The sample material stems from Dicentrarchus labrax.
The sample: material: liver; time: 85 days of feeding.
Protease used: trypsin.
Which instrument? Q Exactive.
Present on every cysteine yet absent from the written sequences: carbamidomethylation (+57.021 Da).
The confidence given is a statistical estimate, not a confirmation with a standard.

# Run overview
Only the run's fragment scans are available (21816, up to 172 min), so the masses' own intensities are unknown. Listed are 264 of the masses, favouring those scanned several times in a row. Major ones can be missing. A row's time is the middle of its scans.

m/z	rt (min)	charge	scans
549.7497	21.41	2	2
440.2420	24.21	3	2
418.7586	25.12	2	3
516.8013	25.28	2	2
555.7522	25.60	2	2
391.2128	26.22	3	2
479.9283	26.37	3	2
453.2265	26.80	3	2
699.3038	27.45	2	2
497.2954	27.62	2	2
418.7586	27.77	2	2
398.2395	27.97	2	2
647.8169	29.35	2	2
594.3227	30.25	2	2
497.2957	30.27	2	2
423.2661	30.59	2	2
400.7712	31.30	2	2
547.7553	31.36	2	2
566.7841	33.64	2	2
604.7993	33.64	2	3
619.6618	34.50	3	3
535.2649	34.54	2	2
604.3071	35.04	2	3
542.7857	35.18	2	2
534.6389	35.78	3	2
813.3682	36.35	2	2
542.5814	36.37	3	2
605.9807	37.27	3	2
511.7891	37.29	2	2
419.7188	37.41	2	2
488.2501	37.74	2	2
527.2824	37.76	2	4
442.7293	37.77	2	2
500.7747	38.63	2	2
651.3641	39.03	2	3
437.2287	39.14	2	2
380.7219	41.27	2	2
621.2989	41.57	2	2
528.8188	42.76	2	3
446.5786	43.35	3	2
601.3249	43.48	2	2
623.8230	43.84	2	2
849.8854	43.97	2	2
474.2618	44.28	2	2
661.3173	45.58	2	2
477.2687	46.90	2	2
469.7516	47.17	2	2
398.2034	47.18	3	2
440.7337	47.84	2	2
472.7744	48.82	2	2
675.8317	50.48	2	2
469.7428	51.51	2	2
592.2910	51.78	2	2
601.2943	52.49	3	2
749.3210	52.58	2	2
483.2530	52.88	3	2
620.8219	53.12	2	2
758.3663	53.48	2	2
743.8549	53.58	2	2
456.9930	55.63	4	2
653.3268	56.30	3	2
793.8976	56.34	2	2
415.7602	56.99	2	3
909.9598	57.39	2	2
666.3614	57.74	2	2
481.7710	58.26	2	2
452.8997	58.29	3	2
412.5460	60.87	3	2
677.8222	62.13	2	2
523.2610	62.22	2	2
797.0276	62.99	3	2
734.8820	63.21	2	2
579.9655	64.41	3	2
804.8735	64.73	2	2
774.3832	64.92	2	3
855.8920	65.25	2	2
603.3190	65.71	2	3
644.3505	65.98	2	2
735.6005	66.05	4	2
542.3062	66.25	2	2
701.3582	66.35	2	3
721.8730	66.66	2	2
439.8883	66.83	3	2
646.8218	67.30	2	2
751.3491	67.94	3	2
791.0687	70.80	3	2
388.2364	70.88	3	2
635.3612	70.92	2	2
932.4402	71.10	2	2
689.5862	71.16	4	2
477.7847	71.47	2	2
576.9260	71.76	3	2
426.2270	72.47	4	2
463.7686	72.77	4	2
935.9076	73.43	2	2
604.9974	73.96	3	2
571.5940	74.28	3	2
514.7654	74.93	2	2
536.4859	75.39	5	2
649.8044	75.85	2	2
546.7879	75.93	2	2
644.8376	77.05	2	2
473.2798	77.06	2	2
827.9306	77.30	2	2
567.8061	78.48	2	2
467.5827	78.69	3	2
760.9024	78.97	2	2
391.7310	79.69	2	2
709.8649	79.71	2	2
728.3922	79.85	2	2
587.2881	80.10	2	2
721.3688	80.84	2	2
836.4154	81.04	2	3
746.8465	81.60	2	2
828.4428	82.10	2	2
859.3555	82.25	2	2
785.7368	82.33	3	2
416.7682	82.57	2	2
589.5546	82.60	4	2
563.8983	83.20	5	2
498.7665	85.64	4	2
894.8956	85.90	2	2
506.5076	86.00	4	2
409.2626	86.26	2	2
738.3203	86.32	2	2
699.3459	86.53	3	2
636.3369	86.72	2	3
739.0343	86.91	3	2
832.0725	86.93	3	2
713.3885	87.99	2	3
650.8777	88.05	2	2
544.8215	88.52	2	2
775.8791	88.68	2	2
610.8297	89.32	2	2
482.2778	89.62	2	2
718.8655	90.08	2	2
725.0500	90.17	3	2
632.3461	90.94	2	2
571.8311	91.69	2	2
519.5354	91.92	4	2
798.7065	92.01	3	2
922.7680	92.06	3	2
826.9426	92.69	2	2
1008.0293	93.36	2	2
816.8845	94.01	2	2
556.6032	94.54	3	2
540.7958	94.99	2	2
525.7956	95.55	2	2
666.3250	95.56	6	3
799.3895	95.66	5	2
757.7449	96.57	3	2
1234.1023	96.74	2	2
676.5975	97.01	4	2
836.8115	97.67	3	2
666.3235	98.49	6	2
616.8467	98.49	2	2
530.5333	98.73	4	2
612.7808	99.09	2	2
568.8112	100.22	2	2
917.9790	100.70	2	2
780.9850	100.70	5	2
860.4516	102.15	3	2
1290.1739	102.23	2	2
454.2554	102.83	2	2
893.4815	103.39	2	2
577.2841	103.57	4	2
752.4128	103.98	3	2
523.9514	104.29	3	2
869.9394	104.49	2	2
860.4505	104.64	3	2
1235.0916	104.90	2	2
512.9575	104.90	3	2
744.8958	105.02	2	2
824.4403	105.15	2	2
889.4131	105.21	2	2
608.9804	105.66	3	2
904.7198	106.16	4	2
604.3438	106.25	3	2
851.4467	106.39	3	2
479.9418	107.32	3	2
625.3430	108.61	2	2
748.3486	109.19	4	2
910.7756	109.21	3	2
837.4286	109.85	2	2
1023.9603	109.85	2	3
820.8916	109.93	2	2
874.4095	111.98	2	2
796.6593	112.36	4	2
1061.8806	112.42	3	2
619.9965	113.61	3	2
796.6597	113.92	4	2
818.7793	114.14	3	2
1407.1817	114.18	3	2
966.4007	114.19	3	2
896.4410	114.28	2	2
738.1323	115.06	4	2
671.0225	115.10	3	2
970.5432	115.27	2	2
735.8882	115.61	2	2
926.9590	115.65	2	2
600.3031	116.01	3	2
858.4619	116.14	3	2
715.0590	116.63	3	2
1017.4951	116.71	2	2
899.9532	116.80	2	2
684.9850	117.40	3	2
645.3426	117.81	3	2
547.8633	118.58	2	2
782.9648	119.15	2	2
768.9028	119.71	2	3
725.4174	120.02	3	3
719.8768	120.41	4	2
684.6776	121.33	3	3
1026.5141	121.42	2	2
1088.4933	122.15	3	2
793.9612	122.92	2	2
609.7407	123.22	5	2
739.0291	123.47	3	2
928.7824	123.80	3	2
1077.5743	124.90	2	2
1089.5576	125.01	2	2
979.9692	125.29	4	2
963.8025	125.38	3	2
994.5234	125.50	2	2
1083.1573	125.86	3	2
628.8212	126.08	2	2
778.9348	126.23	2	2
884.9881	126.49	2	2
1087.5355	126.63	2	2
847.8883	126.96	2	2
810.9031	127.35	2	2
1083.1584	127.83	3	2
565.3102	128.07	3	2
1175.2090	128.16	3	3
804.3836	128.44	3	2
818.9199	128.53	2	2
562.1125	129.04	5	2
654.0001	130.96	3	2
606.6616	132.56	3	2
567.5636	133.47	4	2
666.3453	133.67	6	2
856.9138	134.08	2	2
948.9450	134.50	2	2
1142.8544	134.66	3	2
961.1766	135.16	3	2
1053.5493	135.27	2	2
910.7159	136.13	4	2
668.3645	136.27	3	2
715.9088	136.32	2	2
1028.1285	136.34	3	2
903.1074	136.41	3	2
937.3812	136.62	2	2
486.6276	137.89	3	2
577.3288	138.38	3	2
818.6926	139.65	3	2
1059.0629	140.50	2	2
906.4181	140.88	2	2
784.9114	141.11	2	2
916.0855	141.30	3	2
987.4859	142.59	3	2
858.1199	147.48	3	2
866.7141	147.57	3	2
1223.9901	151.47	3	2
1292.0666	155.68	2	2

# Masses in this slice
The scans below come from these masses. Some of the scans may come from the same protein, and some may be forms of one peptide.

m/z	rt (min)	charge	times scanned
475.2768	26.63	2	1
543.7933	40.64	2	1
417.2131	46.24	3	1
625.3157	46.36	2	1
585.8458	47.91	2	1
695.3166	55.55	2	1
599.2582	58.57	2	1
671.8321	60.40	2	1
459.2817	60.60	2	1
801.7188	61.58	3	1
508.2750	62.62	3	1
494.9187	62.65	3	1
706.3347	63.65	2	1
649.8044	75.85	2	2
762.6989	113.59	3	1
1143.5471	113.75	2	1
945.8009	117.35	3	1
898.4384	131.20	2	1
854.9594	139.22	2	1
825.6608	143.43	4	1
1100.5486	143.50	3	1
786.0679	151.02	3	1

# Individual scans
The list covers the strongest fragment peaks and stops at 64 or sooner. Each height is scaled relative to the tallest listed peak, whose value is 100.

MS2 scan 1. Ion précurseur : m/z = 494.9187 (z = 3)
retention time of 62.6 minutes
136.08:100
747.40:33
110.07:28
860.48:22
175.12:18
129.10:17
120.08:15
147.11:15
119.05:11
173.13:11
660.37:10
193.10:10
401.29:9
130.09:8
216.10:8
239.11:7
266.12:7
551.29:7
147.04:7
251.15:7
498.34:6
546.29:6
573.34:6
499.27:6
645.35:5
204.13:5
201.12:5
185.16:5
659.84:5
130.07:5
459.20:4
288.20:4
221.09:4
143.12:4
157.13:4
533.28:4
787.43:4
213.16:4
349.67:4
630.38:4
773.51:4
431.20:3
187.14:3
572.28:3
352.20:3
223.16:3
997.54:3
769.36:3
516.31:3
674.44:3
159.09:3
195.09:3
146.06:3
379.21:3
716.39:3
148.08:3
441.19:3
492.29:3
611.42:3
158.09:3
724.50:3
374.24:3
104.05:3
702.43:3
Possible peptides: not identified

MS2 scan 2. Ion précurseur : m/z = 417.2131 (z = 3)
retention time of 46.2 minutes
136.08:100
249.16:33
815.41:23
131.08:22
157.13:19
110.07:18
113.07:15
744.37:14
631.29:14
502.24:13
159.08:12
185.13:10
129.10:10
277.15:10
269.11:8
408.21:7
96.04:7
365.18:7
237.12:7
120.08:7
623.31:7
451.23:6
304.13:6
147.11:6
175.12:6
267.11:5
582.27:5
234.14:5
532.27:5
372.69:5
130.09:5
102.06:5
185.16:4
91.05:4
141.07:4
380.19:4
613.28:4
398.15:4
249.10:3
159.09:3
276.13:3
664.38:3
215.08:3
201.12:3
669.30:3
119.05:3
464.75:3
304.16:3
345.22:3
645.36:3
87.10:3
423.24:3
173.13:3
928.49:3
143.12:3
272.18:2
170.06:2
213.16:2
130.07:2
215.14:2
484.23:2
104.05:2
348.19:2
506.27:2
Possible peptides:
1. GTYLALEHMSK [0.99]
Protein: 15-hydroxyprostaglandin dehydrogenase [NAD(+)] (hpgd, A0A8P4K058)
Annotation: imm(E) at 102.06; imm(M) at 104.05; imm(H) at 110.07; y1-H2O at 129.10; y1-NH3 at 130.09; a2 at 131.08; imm(Y) at 136.08; b2-H2O at 141.07; y1 at 147.11; int(LA-CO) at 157.13; b2 at 159.08; int(LA) at 185.13; y2 at 234.14; int(EH-H2O) at 249.10; int(YL-CO) at 249.16; int(EH) at 267.11; int(HM) at 269.11; int(YL) at 277.15; b3-H2O at 304.13; int(YLA) at 348.19; y3 at 365.18; y6^2 at 372.69; int(LEH) at 380.19; int(EHM) at 398.15; y7^2 at 408.21; int(ALEH) at 451.23; y8^2 at 464.75; y4-H2O at 484.23; y4 at 502.24; y5-H2O at 613.28; y5 at 631.29; y6 at 744.37; y7 at 815.41; y8 at 928.49

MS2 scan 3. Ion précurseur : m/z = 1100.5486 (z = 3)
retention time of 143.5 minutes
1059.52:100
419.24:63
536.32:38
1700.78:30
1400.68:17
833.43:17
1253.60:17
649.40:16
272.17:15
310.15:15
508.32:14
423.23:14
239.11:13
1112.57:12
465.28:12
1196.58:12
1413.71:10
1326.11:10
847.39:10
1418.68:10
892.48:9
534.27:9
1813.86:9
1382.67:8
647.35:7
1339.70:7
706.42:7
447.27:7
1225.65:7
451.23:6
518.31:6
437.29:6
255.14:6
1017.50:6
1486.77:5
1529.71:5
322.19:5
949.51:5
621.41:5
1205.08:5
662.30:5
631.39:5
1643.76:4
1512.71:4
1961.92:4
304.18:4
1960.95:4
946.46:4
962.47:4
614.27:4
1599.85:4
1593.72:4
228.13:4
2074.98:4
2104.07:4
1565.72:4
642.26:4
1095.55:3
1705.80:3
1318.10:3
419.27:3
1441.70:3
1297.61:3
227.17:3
Possible peptides:
1. LLTHALGGEGYLNFIGNEFGHPEWLDFPR [0.99]
Protein: 1,4-alpha-glucan branching enzyme (gbe1b, A0A8C4IFB1)
Annotation: b2 at 227.17; int(LN) at 228.13; int(TH) at 239.11; y2-NH3 at 255.14; y2 at 272.17; int(THA) at 310.15; int(HAL) at 322.19; y3 at 419.24; int(LTHA) at 423.23; a4 at 437.29; b4-H2O at 447.27; b4 at 465.28; a5 at 508.32; b5-H2O at 518.31; y4 at 534.27; b5 at 536.32; a6 at 621.41; b6-H2O at 631.39; y5 at 647.35; b6 at 649.40; b7 at 706.42; y6 at 833.43; b9 at 892.48; b10 at 949.51; y7 at 962.47; y8 at 1059.52; b11 at 1112.57; y9 at 1196.58; b12 at 1225.65; y10 at 1253.60; y22^2 at 1297.61; y23^2 at 1326.11; b13 at 1339.70; y24^2 at 1382.67; y11 at 1400.68; b14 at 1486.77; y12 at 1529.71; b15 at 1599.85; y13 at 1643.76; y14 at 1700.78; y15 at 1813.86; y17 at 2074.98

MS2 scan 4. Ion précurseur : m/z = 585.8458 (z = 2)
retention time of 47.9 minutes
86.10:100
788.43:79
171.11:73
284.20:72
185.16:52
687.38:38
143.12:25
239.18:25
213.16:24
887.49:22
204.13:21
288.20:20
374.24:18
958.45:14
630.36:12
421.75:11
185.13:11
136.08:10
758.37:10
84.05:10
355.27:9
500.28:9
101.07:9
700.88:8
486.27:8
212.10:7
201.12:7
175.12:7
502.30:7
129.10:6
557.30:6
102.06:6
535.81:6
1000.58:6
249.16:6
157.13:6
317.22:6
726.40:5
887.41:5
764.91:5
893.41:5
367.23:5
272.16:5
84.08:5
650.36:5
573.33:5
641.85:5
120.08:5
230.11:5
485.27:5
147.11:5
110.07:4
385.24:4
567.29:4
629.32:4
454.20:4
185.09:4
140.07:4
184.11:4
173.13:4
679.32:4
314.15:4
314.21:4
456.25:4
Possible peptides:
1. VALVTGGAQGIGK [0.99]
Protein: 15-hydroxyprostaglandin dehydrogenase [NAD(+)] (hpgd, A0A8P4K058)
Annotation: imm(Q-NH3) at 84.05; imm(K-NH3) at 84.08; imm(L/I) at 86.10; imm(Q) at 101.07; y1-H2O at 129.10; a2 at 143.12; y1 at 147.11; int(AL-CO) at 157.13; b2 at 171.11; int(VT-CO) at 173.13; int(AL) at 185.13; int(LV-CO) at 185.16; int(VT) at 201.12; y2 at 204.13; int(LV) at 213.16; b3 at 284.20; int(GGAQ) at 314.15; int(LVT) at 314.21; y3 at 317.22; y4 at 374.24; int(ALVT) at 385.24; y5-NH3 at 485.27; y5 at 502.30; y6 at 573.33; y7 at 630.36; y8 at 687.38; y9 at 788.43; y10 at 887.49; y11 at 1000.58

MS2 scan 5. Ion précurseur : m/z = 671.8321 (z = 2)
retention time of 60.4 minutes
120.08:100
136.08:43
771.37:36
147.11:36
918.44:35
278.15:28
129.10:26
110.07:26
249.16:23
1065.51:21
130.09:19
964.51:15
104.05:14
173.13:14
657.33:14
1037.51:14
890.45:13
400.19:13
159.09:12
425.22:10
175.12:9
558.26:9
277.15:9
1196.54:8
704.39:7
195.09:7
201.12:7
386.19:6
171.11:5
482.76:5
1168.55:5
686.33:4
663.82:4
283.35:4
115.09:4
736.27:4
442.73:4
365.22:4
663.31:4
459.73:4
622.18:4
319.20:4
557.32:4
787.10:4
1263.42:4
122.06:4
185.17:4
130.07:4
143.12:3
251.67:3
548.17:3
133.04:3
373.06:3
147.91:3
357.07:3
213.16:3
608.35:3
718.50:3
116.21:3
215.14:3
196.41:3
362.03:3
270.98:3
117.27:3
Possible peptides:
1. RQDGTVNFFMK [0.99]
Protein: Fibrinogen C-terminal domain-containing protein (LOC127373807, A0A8C4H4H1)
Annotation: imm(M) at 104.05; imm(F) at 120.08; y1-H2O at 129.10; y1-NH3 at 130.09; y1 at 147.11; int(TV-CO) at 173.13; int(TV) at 201.12; y2 at 278.15; b7^2 at 386.19; b3 at 400.19; y3 at 425.22; b8^2 at 459.73; b5 at 558.26; b6 at 657.33; precursor-NH3^2 at 663.31; precursor-NH3^2 13C at 663.82; y5 at 686.33; b7 at 771.37; a8 at 890.45; b8 at 918.44; a9 at 1037.51; b9 at 1065.51; y10-H2O at 1168.55; b10 at 1196.54

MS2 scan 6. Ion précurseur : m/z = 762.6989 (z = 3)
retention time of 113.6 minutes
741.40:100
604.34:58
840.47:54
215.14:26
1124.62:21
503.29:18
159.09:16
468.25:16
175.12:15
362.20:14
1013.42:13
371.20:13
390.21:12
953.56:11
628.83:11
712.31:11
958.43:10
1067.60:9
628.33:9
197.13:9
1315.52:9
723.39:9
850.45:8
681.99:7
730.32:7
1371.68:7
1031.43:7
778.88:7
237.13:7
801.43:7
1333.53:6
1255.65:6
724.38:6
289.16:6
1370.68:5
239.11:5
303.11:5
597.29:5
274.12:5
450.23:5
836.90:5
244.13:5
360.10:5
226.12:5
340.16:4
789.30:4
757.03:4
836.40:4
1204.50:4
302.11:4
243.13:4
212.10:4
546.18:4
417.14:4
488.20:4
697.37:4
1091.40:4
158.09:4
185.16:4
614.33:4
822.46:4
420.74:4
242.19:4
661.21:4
Possible peptides:
1. ELKDEDWDMGNIVHTLTNR [0.99]
Protein: 1,4-alpha-glucan branching enzyme (gbe1b, A0A8C4IFB1)
Annotation: y1-NH3 at 158.09; imm(W) at 159.09; y1 at 175.12; a2 at 215.14; int(VH) at 237.13; int(HT) at 239.11; int(LK) at 242.19; b2 at 243.13; int(KD) at 244.13; int(DW-CO) at 274.12; y2 at 289.16; int(DW) at 302.11; int(MGN) at 303.11; int(DED) at 360.10; y6-H2O^2 at 362.20; y6^2 at 371.20; y3 at 390.21; int(DWD) at 417.14; y7^2 at 420.74; b4-H2O at 468.25; int(KDED) at 488.20; y4 at 503.29; int(DEDW) at 546.18; b5-H2O at 597.29; y5 at 604.34; y11^2 at 628.33; y11^2 13C at 628.83; y17^3 at 681.99; b6-H2O at 712.31; y6-H2O at 723.39; b6 at 730.32; y6 at 741.40; precursor-NH3^3 at 757.03; y13^2 at 778.88; y7-H2O at 822.46; y14^2 at 836.40; y14^2 13C at 836.90; y7 at 840.47; y8 at 953.56; y16^2 at 958.43; b8-H2O at 1013.42; b8 at 1031.43; y9 at 1067.60; y10 at 1124.62; y11 at 1255.65; b11-H2O at 1315.52; b11 at 1333.53; y12 at 1370.68; y12 13C at 1371.68

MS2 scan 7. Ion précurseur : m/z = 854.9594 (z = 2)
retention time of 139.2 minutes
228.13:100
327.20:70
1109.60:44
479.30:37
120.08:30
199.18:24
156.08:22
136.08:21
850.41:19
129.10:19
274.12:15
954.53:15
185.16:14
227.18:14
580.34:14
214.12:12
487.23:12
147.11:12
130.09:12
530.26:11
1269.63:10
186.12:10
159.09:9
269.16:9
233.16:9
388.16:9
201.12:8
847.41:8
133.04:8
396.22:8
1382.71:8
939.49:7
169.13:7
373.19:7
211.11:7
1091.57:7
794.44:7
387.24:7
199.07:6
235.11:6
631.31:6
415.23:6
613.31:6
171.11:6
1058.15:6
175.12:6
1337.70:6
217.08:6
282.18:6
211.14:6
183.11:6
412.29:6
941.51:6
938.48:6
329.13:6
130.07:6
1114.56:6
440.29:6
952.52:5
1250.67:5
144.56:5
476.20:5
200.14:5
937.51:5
Possible peptides:
1. INVLCPAFVDTPLLH [0.99]
Protein: 15-hydroxyprostaglandin dehydrogenase [NAD(+)] (hpgd, A0A8P4K058)
Annotation: imm(F) at 120.08; imm(C(cam)) at 133.04; y1 at 156.08; int(NV-CO) at 186.12; int(DT-H2O) at 199.07; int(LL-CO) at 199.18; a2 at 200.14; b2-NH3 at 211.11; int(PL) at 211.14; int(NV) at 214.12; int(DT) at 217.08; int(LL) at 227.18; b2 at 228.13; y2 at 269.16; int(LC) at 274.12; b3 at 327.20; int(CPA) at 329.13; int(VLC) at 373.19; a4 at 412.29; int(PAFV) at 415.23; b4 at 440.29; int(CPAF) at 476.20; y4 at 479.30; int(NVLC) at 487.23; int(PAFVD) at 530.26; y5 at 580.34; int(PAFVDT) at 631.31; y7 at 794.44; y8 at 941.51; y10 at 1109.60; y11 at 1269.63; y12 at 1382.71

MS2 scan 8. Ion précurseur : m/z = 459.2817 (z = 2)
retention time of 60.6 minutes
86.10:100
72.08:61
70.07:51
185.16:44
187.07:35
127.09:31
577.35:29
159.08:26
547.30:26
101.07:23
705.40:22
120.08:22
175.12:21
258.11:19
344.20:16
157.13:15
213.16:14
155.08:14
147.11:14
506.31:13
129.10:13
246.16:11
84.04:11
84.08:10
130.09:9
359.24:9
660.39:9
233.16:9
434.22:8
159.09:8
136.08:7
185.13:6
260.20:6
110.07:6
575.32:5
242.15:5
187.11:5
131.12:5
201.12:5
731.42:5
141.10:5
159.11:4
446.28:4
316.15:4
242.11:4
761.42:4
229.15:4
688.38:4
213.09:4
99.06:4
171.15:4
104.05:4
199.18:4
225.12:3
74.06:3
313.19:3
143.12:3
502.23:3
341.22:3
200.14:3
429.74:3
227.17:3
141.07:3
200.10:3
Possible peptides:
1. VLQAFIAR [0.99]
Protein: Isoleucine--tRNA ligase, mitochondrial (iars2, A0A8C4GS66)
Annotation: imm(V) at 72.08; imm(Q-NH3) at 84.04; imm(L/I) at 86.10; imm(Q) at 101.07; imm(F) at 120.08; int(IA-CO) at 157.13; y1 at 175.12; int(IA) at 185.13; a2 at 185.16; int(QA) at 200.10; b2 at 213.16; int(LQ) at 242.15; y2 at 246.16; int(LQA) at 313.19; b3 at 341.22; y3 at 359.24; y4 at 506.31; y5 at 577.35; y6-NH3 at 688.38; y6 at 705.40

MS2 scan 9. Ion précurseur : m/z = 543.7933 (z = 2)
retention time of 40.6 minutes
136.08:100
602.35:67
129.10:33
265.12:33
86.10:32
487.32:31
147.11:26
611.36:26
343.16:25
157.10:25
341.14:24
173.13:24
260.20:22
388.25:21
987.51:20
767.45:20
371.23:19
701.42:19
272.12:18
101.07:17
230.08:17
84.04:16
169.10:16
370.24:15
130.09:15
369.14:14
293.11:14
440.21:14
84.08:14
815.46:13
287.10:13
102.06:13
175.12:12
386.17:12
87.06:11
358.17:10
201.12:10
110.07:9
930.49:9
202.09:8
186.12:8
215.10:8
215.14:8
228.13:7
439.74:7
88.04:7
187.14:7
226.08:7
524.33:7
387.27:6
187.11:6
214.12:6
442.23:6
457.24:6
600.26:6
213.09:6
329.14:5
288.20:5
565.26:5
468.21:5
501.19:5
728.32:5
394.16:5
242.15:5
Possible peptides:
1. VGDNVDVQIK [0.99]
Protein: H1.0 linker histone (H10, E6ZGX2)
Annotation: imm(Q-NH3) at 84.04; imm(K-NH3) at 84.08; imm(L/I) at 86.10; imm(N) at 87.06; imm(D) at 88.04; imm(Q) at 101.07; a2 at 129.10; y1-NH3 at 130.09; y1 at 147.11; b2 at 157.10; int(NV-CO) at 186.12; int(VD-CO) at 187.11; int(NV) at 214.12; int(VD) at 215.10; int(VQ) at 228.13; int(DN) at 230.08; int(QI) at 242.15; y2 at 260.20; b3 at 272.12; int(GDN) at 287.10; int(DNV) at 329.14; int(DVQ) at 343.16; a4 at 358.17; b4-NH3 at 369.14; y3-H2O at 370.24; y3-NH3 at 371.23; b4 at 386.17; y3 at 388.25; int(VDVQ) at 442.23; b5-NH3 at 468.21; y4 at 487.32; b6 at 600.26; y5 at 602.35; y6 at 701.42; y7 at 815.46; y8 at 930.49; y9 at 987.51
Further peaks fit a co-eluting peptide: YETVENQGVSHVLR, charge 3, m/z 544.28; its peaks: y1 at 175.12; y2 at 288.20; b2 at 293.11; y3 at 387.27; b3 at 394.16; y4 at 524.33; y5 at 611.36; y7 at 767.45

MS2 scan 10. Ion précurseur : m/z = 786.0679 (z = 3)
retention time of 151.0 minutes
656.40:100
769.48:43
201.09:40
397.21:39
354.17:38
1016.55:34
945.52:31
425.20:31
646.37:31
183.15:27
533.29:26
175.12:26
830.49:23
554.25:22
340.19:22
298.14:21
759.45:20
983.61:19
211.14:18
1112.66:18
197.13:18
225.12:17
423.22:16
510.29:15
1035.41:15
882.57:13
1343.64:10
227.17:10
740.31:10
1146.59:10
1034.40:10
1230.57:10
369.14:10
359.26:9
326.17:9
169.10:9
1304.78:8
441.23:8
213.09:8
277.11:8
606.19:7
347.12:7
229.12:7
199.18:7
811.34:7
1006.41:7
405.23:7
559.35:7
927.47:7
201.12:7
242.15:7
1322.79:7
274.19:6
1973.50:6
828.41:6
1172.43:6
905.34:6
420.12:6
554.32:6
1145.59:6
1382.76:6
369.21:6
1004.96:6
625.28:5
Possible peptides:
1. GSDCWWELPIETLLPAEVLK [0.99]
Protein: Isoleucine--tRNA ligase, mitochondrial (iars2, A0A8C4GS66)
Annotation: int(PAE) at 298.14; int(ELP) at 340.19; y3 at 359.26; int(PAEV) at 397.21; b4 at 420.12; int(PIET) at 441.23; int(PAEVL) at 510.29; int(PIETL) at 554.32; y5 at 559.35; b5 at 606.19; y6 at 656.40; y7 at 769.48; y8 at 882.57; y9 at 983.61; a8 at 1006.41; b8 at 1034.40; y10 at 1112.66; y12-H2O at 1304.78; y12 at 1322.79

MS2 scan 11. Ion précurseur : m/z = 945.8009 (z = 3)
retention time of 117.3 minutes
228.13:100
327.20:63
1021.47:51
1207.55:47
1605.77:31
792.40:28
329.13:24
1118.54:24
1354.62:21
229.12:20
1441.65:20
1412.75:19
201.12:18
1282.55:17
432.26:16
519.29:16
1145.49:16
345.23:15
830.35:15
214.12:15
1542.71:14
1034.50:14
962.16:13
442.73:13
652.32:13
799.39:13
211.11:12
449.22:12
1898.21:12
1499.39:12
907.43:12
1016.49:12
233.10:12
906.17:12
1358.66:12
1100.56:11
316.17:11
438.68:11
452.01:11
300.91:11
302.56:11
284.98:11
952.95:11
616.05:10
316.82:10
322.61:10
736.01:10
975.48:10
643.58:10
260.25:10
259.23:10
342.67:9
Against scan 7, the neutral mass is about 1126.48 Da heavier. The peaks in common include that scan's b2 and b3. Moved by the same mass: that scan's y1 to 1282.55 (y11 here), y4 to 1605.77 (y14 here).
Possible peptides:
1. INVLCPAFVDTPLLHSVEHEDNMGK [0.90]
Protein: 15-hydroxyprostaglandin dehydrogenase [NAD(+)] (hpgd, A0A8P4K058)
Annotation: b2-NH3 at 211.11; b2 at 228.13; int(PAF) at 316.17; b3 at 327.20; int(CPA) at 329.13; y4 at 449.22; y7 at 830.35; y18^2 at 1034.50; y20^2 at 1118.54; y10 at 1145.49; y11 at 1282.55; y14 at 1605.77

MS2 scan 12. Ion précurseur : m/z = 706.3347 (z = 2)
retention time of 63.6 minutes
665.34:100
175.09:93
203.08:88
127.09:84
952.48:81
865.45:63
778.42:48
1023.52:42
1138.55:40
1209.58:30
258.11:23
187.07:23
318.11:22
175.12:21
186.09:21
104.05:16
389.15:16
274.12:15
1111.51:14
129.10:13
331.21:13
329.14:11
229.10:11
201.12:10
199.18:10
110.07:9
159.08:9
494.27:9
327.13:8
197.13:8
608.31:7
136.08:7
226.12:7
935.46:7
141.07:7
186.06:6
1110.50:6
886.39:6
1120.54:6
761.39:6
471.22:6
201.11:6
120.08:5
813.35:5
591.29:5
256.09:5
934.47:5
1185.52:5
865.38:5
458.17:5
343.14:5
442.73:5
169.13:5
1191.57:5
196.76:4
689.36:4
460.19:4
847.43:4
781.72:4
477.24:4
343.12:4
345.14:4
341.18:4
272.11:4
Possible peptides:
1. AMADASSLGNYGVR [0.99]
Protein: 15-hydroxyprostaglandin dehydrogenase [NAD(+)] (hpgd, A0A8P4K058)
Annotation: imm(M) at 104.05; imm(Y) at 136.08; int(AS-H2O) at 141.07; int(AS) at 159.08; a2 at 175.09; y1 at 175.12; int(AD) at 187.07; int(SL) at 201.12; b2 at 203.08; int(ADA) at 258.11; b3 at 274.12; int(MAD) at 318.11; y3 at 331.21; int(ADAS) at 345.14; b4 at 389.15; b5 at 460.19; y4-NH3 at 477.24; y4 at 494.27; y5-NH3 at 591.29; y5 at 608.31; y6 at 665.34; y7-NH3 at 761.39; y7 at 778.42; y8 at 865.45; y9-H2O at 934.47; y9-NH3 at 935.46; y9 at 952.48; y10 at 1023.52; y11-H2O at 1120.54; y11 at 1138.55; y12-H2O at 1191.57; y12 at 1209.58

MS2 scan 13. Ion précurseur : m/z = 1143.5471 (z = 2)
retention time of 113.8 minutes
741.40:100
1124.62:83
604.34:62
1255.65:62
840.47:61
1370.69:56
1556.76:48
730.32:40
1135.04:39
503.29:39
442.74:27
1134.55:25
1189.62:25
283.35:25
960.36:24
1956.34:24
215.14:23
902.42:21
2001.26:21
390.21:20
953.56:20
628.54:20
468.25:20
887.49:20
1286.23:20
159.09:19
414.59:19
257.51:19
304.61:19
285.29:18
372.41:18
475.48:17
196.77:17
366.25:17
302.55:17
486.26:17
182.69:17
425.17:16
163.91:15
The same neutral mass as scan 6, in a different charge state and at about the same time. The peaks in common include scan 6's y4, y5, y6, y7, y8, y10, y11 and y12.
Possible peptides:
1. ELKDEDWDMGNIVHTLTNR [0.99]
Protein: 1,4-alpha-glucan branching enzyme (gbe1b, A0A8C4IFB1)
Annotation: imm(W) at 159.09; a2 at 215.14; y3 at 390.21; b4-H2O at 468.25; b4 at 486.26; y4 at 503.29; y5 at 604.34; b6 at 730.32; y6 at 741.40; y7 at 840.47; y8 at 953.56; y10 at 1124.62; precursor-H2O^2 at 1134.55; precursor-NH3^2 at 1135.04; y11 at 1255.65; y12 at 1370.69; y13 at 1556.76

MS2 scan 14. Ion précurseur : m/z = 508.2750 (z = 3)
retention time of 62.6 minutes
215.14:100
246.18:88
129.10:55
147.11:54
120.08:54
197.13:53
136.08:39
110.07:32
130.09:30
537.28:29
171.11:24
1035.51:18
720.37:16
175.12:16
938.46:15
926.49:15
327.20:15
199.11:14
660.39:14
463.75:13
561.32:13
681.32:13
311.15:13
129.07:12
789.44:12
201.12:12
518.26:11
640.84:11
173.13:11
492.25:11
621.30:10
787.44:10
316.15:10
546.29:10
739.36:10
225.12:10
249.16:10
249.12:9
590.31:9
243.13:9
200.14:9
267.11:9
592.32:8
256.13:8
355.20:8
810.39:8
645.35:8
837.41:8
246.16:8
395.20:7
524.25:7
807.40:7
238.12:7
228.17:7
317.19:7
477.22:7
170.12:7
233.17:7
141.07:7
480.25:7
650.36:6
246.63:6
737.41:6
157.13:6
Possible peptides:
1. ELPTGVHEVSIDVK [0.99]
Protein: Desmocollin 1 (dsc2l, A0A8P4KHM2)
Annotation: imm(H) at 110.07; y1-H2O at 129.10; y1-NH3 at 130.09; y1 at 147.11; a2 at 215.14; b2-H2O at 225.12; y2-H2O at 228.17; int(PTG-H2O) at 238.12; b2 at 243.13; y2 at 246.18; int(PTG) at 256.13; int(EVS) at 316.15; int(PTGV) at 355.20; int(TGVH) at 395.20; y8^2 at 463.75; int(PTGVH) at 492.25; y5 at 561.32; y11^2 at 592.32; int(PTGVHE) at 621.30; y12^2 at 640.84; y6 at 660.39; y7 at 789.44; y8 at 926.49

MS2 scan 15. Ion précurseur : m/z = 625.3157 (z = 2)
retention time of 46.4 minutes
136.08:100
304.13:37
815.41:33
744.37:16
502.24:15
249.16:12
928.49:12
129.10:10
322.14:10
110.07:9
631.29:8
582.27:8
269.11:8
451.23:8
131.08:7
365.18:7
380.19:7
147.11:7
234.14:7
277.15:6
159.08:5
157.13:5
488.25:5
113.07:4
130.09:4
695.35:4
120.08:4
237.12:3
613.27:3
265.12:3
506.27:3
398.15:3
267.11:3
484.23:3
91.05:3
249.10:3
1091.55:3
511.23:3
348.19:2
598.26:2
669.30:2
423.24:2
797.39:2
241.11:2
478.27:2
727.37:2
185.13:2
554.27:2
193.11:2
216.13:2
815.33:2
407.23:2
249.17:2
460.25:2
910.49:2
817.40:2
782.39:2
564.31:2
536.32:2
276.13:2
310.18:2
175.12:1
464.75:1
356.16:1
The same neutral mass as scan 2, in a different charge state and at about the same time. The peaks in common include that scan's y2, y3, y4, y5, y6, y7, y8 and y8^2.
Possible peptides:
1. GTYLALEHMSK [0.99]
Protein: 15-hydroxyprostaglandin dehydrogenase [NAD(+)] (hpgd, A0A8P4K058)
Annotation: imm(H) at 110.07; y1-H2O at 129.10; y1-NH3 at 130.09; a2 at 131.08; imm(Y) at 136.08; y1 at 147.11; int(LA-CO) at 157.13; b2 at 159.08; int(LA) at 185.13; y2-H2O at 216.13; y2 at 234.14; int(TY-CO) at 237.12; int(HM-CO) at 241.11; int(EH-H2O) at 249.10; int(YL-CO) at 249.16; int(TY) at 265.12; int(EH) at 267.11; int(HM) at 269.11; int(YL) at 277.15; b3-H2O at 304.13; b3 at 322.14; int(YLA) at 348.19; y3 at 365.18; int(LEH) at 380.19; int(EHM) at 398.15; int(ALEH) at 451.23; y8^2 at 464.75; y4-H2O at 484.23; b5-H2O at 488.25; y4 at 502.24; int(LEHM) at 511.23; y5-H2O at 613.27; y5 at 631.29; y6 at 744.37; y7-H2O at 797.39; y7 at 815.41; y8-H2O at 910.49; y8 at 928.49; y9 at 1091.55

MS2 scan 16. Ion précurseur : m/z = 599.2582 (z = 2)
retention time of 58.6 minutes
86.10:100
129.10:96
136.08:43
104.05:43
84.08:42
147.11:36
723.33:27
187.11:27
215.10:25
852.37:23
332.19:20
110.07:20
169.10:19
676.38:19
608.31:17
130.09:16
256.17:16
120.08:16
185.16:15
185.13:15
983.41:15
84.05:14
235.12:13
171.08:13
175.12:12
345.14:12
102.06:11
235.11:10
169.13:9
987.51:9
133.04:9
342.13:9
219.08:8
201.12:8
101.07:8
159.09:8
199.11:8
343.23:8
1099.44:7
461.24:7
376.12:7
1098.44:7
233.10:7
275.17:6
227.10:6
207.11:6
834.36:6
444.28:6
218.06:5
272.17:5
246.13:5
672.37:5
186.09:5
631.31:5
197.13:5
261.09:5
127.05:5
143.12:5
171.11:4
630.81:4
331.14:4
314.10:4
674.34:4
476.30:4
Possible peptides:
1. VDMEDFEGQK [0.99]
Protein: Fibrinogen C-terminal domain-containing protein (LOC127373807, A0A8C4H4H1)
Annotation: imm(E-H2O) at 84.05; imm(K-NH3) at 84.08; imm(Q) at 101.07; imm(E) at 102.06; imm(M) at 104.05; imm(F) at 120.08; y1-H2O at 129.10; y1-NH3 at 130.09; y1 at 147.11; a2 at 187.11; b2 at 215.10; y2 at 275.17; y3 at 332.19; int(DME) at 376.12; y4 at 461.24; y5 at 608.31; y6 at 723.33; y7-H2O at 834.36; y7 at 852.37; y8 at 983.41; y9 at 1098.44; y9 13C at 1099.44

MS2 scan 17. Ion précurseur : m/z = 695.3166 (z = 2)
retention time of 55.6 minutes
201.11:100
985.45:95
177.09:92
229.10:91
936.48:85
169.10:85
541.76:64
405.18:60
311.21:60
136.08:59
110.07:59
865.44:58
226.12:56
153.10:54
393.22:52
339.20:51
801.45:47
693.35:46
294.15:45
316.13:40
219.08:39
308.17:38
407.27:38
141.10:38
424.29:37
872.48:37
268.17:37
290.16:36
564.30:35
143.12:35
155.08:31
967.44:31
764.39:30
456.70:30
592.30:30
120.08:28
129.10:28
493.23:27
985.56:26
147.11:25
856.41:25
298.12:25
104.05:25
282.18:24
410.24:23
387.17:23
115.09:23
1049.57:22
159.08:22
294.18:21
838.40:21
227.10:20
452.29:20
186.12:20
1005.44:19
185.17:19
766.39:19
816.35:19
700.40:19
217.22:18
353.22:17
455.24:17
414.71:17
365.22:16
Possible peptides:
1. GIHFHTYEPMSA [0.99]
Protein: 15-hydroxyprostaglandin dehydrogenase [NAD(+)] (hpgd, A0A8P4K058)
Annotation: imm(M) at 104.05; imm(H) at 110.07; imm(F) at 120.08; imm(Y) at 136.08; a2 at 143.12; b2-H2O at 153.10; y2-H2O at 159.08; y2 at 177.09; b3-H2O at 290.16; int(PMS-H2O) at 298.12; b3 at 308.17; int(PMS) at 316.13; y4-H2O at 387.17; y4 at 405.18; b4 at 455.24; b8^2 at 493.23; b9^2 at 541.76; a5 at 564.30; b5 at 592.30; b6 at 693.35; b7-H2O at 838.40; b7 at 856.41; b8-H2O at 967.44; b8 at 985.45
Further peaks fit a co-eluting peptide: LGPALATGNTVVM[+15.9949]K, charge 2, m/z 694.38; its peaks: y1 at 147.11; b3 at 268.17; y2 at 294.15; b4 at 339.20; y3 at 393.22; b5 at 452.29; y7 at 764.39; y8 at 865.44; y9 at 936.48; y10 at 1049.57

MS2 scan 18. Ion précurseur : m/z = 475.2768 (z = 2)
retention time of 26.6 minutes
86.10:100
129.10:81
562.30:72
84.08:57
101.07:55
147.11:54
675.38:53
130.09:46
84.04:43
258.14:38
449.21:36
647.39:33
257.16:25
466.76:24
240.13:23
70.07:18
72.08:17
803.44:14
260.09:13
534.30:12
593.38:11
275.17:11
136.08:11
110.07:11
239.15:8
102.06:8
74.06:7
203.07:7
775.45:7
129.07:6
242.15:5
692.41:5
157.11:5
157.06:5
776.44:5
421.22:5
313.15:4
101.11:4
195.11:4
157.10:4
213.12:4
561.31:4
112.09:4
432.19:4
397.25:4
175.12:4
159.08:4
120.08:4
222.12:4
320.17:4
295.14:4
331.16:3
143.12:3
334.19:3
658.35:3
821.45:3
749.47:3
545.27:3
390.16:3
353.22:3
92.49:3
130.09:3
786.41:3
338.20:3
Possible peptides:
1. RYELLQK [0.99]
Protein: 1,4-alpha-glucan branching enzyme (gbe1b, A0A8C4IFB1)
Annotation: imm(E-H2O) at 84.04; imm(K-NH3) at 84.08; imm(L/I) at 86.10; imm(Q) at 101.07; imm(K) at 101.11; imm(E) at 102.06; imm(R-NH3) at 112.09; y1-H2O at 129.10; y1-NH3 at 130.09; imm(Y) at 136.08; y1 at 147.11; int(LQ) at 242.15; y2-H2O at 257.16; y2-NH3 at 258.14; y2 at 275.17; b2 at 320.17; b5^2 at 338.20; a3 at 421.22; b3-NH3 at 432.19; b3 at 449.21; precursor-NH3^2 at 466.76; a4 at 534.30; b4-NH3 at 545.27; b4 at 562.30; a5 at 647.39; b5-NH3 at 658.35; b5 at 675.38; a6 at 775.45; b6-NH3 at 786.41; b6 at 803.44

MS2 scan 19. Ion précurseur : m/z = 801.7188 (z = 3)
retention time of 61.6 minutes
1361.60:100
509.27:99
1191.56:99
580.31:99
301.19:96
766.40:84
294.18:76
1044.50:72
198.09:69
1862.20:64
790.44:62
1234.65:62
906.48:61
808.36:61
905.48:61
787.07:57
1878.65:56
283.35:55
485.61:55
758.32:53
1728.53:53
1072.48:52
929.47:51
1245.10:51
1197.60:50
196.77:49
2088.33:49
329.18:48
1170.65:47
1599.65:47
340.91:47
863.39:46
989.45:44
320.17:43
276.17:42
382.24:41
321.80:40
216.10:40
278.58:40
Possible peptides:
1. GTGLVHTAPAHGMEDYSVASQFK [0.90]
Protein: Isoleucine--tRNA ligase, mitochondrial (iars2, A0A8C4GS66)
Annotation: b3-H2O at 198.09; b3 at 216.10; y2-H2O at 276.17; y2 at 294.18; a4 at 301.19; b4 at 329.18; y4 at 509.27; y5 at 580.31; y7 at 766.40; b10 at 905.48; b10 13C at 906.48; y8 at 929.47; y9 at 1044.50; y12 at 1361.60

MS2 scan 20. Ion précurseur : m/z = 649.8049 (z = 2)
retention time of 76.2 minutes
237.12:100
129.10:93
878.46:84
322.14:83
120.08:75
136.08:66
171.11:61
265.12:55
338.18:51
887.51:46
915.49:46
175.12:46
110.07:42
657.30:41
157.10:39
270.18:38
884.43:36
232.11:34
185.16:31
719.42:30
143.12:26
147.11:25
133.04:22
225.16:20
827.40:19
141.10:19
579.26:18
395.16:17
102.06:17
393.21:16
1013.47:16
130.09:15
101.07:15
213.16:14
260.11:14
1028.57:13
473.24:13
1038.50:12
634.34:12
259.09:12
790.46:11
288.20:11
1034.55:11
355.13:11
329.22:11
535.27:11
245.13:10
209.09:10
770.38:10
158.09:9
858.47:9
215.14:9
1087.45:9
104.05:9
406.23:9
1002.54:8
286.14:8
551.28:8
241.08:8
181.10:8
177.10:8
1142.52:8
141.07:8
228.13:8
Possible peptides:
1. GVEEGGLGFDYR [0.99]
Protein: 1,4-alpha-glucan branching enzyme (gbe1b, A0A8C4IFB1)
Annotation: imm(E) at 102.06; imm(F) at 120.08; a2 at 129.10; imm(Y) at 136.08; b2 at 157.10; y1-NH3 at 158.09; y1 at 175.12; int(GGL) at 228.13; b3 at 286.14; y2 at 338.18; y5 at 657.30; y6 at 770.38; y7 at 827.40; y8 at 884.43; y9 at 1013.47; y10 at 1142.52
Further peaks fit a co-eluting peptide: TYGVPFVETSAK, charge 2, m/z 649.83; its peaks: y1 at 147.11; b2 at 265.12; b3 at 322.14; y4 at 406.23; y5 at 535.27; y6 at 634.34; y8 at 878.46; y10 at 1034.55

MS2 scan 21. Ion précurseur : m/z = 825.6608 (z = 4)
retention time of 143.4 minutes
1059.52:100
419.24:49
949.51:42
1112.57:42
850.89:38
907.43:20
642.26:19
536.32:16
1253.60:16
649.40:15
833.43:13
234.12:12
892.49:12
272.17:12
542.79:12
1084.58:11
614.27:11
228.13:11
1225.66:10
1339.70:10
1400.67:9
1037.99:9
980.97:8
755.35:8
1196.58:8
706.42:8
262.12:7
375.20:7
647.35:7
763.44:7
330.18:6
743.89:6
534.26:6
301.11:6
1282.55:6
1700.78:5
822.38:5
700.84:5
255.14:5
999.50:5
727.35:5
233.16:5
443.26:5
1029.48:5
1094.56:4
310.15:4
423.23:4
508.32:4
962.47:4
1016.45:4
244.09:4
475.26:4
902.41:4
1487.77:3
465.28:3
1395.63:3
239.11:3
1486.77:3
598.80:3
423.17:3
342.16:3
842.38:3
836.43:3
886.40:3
The same neutral mass as scan 3, in a different charge state and at about the same time. Shared peaks include that scan's y5, y6, y7, y8, y9, y10, y11 and y14.
Possible peptides:
1. LLTHALGGEGYLNFIGNEFGHPEWLDFPR [0.99]
Protein: 1,4-alpha-glucan branching enzyme (gbe1b, A0A8C4IFB1)
Annotation: int(LN) at 228.13; int(NF-CO) at 234.12; int(TH) at 239.11; int(NE) at 244.09; y2-NH3 at 255.14; int(NF) at 262.12; y2 at 272.17; int(GNE) at 301.11; int(THA) at 310.15; int(FGH) at 342.16; int(LNF) at 375.20; y3 at 419.24; int(LTHA) at 423.23; b4 at 465.28; b10^2 at 475.26; a5 at 508.32; y4 at 534.26; b5 at 536.32; y9^2 at 598.80; y5 at 647.35; b6 at 649.40; y11^2 at 700.84; b7 at 706.42; b14^2 at 743.89; b8 at 763.44; y13^2 at 822.38; y6 at 833.43; y14-NH3^2 at 842.38; y14^2 at 850.89; b9 at 892.49; y15^2 at 907.43; b10 at 949.51; y7 at 962.47; y16^2 at 980.97; y17-NH3^2 at 1029.48; y17^2 at 1037.99; y8 at 1059.52; a11 at 1084.58; b11-H2O at 1094.56; b11 at 1112.57; y9 at 1196.58; b12 at 1225.66; y10 at 1253.60; b13 at 1339.70; y11 at 1400.67; b14 at 1486.77; b14 13C at 1487.77; y14 at 1700.78

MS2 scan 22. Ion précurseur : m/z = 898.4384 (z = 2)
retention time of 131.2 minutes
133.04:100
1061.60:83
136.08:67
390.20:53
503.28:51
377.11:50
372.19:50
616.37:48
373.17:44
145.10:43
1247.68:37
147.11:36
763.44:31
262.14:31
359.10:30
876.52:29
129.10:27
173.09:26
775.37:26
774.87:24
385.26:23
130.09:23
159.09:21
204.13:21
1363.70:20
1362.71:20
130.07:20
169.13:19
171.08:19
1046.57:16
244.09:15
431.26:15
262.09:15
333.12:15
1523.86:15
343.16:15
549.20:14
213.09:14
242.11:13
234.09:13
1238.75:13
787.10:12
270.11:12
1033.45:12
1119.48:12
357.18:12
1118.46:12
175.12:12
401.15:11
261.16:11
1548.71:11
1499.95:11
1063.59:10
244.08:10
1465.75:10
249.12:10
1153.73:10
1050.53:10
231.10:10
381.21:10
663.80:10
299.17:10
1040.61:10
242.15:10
Possible peptides:
1. TACTDWGQLFLIQDK [0.99]
Protein: Solute carrier family 37 member 4a (slc37a4a, A0A8P4G8Y9)
Annotation: y1-H2O at 129.10; y1-NH3 at 130.09; imm(C(cam)) at 133.04; a2 at 145.10; y1 at 147.11; imm(W) at 159.09; b2 at 173.09; int(CT-CO) at 234.09; int(QL) at 242.15; int(CT-H2O) at 244.08; int(QD) at 244.09; int(LF) at 261.16; int(CT) at 262.09; y2 at 262.14; int(GQL) at 299.17; b3 at 333.12; int(IQD) at 357.18; int(CTD-H2O) at 359.10; y3-H2O at 372.19; y3-NH3 at 373.17; int(CTD) at 377.11; y3 at 390.20; y4 at 503.28; b5 at 549.20; y5 at 616.37; y6 at 763.44; y7 at 876.52; b9 at 1033.45; y9 at 1061.60; y10 at 1247.68; y11 at 1362.71; y11 13C at 1363.70

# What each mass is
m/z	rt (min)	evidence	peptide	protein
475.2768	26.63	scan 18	RYELLQK	gbe1b
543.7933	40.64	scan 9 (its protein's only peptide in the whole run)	VGDNVDVQIK	H10 (rests on one peptide)
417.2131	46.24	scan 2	GTYLALEHMSK	hpgd
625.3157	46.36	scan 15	GTYLALEHMSK	hpgd
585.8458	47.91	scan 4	VALVTGGAQGIGK	hpgd
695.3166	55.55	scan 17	GIHFHTYEPMSA	hpgd
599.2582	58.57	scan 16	VDMEDFEGQK	Fibrinogen C-terminal domain-containing protein (A0A8C4H4H1)
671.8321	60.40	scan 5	RQDGTVNFFMK	Fibrinogen C-terminal domain-containing protein (A0A8C4H4H1)
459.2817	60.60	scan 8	VLQAFIAR	iars2
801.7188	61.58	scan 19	GTGLVHTAPAHGMEDYSVASQFK	iars2
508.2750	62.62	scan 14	ELPTGVHEVSIDVK	dsc2l
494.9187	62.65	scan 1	unknown	-
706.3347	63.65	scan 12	AMADASSLGNYGVR	hpgd
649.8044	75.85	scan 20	GVEEGGLGFDYR	gbe1b
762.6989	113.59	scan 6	ELKDEDWDMGNIVHTLTNR	gbe1b
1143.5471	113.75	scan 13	ELKDEDWDMGNIVHTLTNR	gbe1b
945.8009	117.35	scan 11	INVLCPAFVDTPLLHSVEHEDNMGK	hpgd
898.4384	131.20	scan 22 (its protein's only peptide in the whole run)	TACTDWGQLFLIQDK	slc37a4a (rests on one peptide)
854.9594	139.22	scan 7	INVLCPAFVDTPLLH	hpgd
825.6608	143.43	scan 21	LLTHALGGEGYLNFIGNEFGHPEWLDFPR	gbe1b
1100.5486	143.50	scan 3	LLTHALGGEGYLNFIGNEFGHPEWLDFPR	gbe1b
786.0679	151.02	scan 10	GSDCWWELPIETLLPAEVLK	iars2

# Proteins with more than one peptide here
- Scans 2, 4, 7, 11, 12, 15 and 17: 6 peptides of 15-hydroxyprostaglandin dehydrogenase [NAD(+)] (hpgd, A0A8P4K058). These scans cover residues 7-19, 114-124, 164-202 and 250-261 of its 261 residues.
- Scans 3, 6, 13, 18, 20 and 21: 4 peptides of 1,4-alpha-glucan branching enzyme (gbe1b, A0A8C4IFB1). These scans cover residues 33-39, 408-419, 434-452 and 510-538 of its 689 residues.
- Scans 5 and 16: 2 peptides of Fibrinogen C-terminal domain-containing protein (LOC127373807, A0A8C4H4H1). These scans cover residues 73-83 and 118-127 of its 239 residues.
- Scans 8, 10 and 19: 3 peptides of Isoleucine--tRNA ligase, mitochondrial (iars2, A0A8C4GS66). These scans cover residues 387-409, 561-580 and 811-818 of its 1039 residues.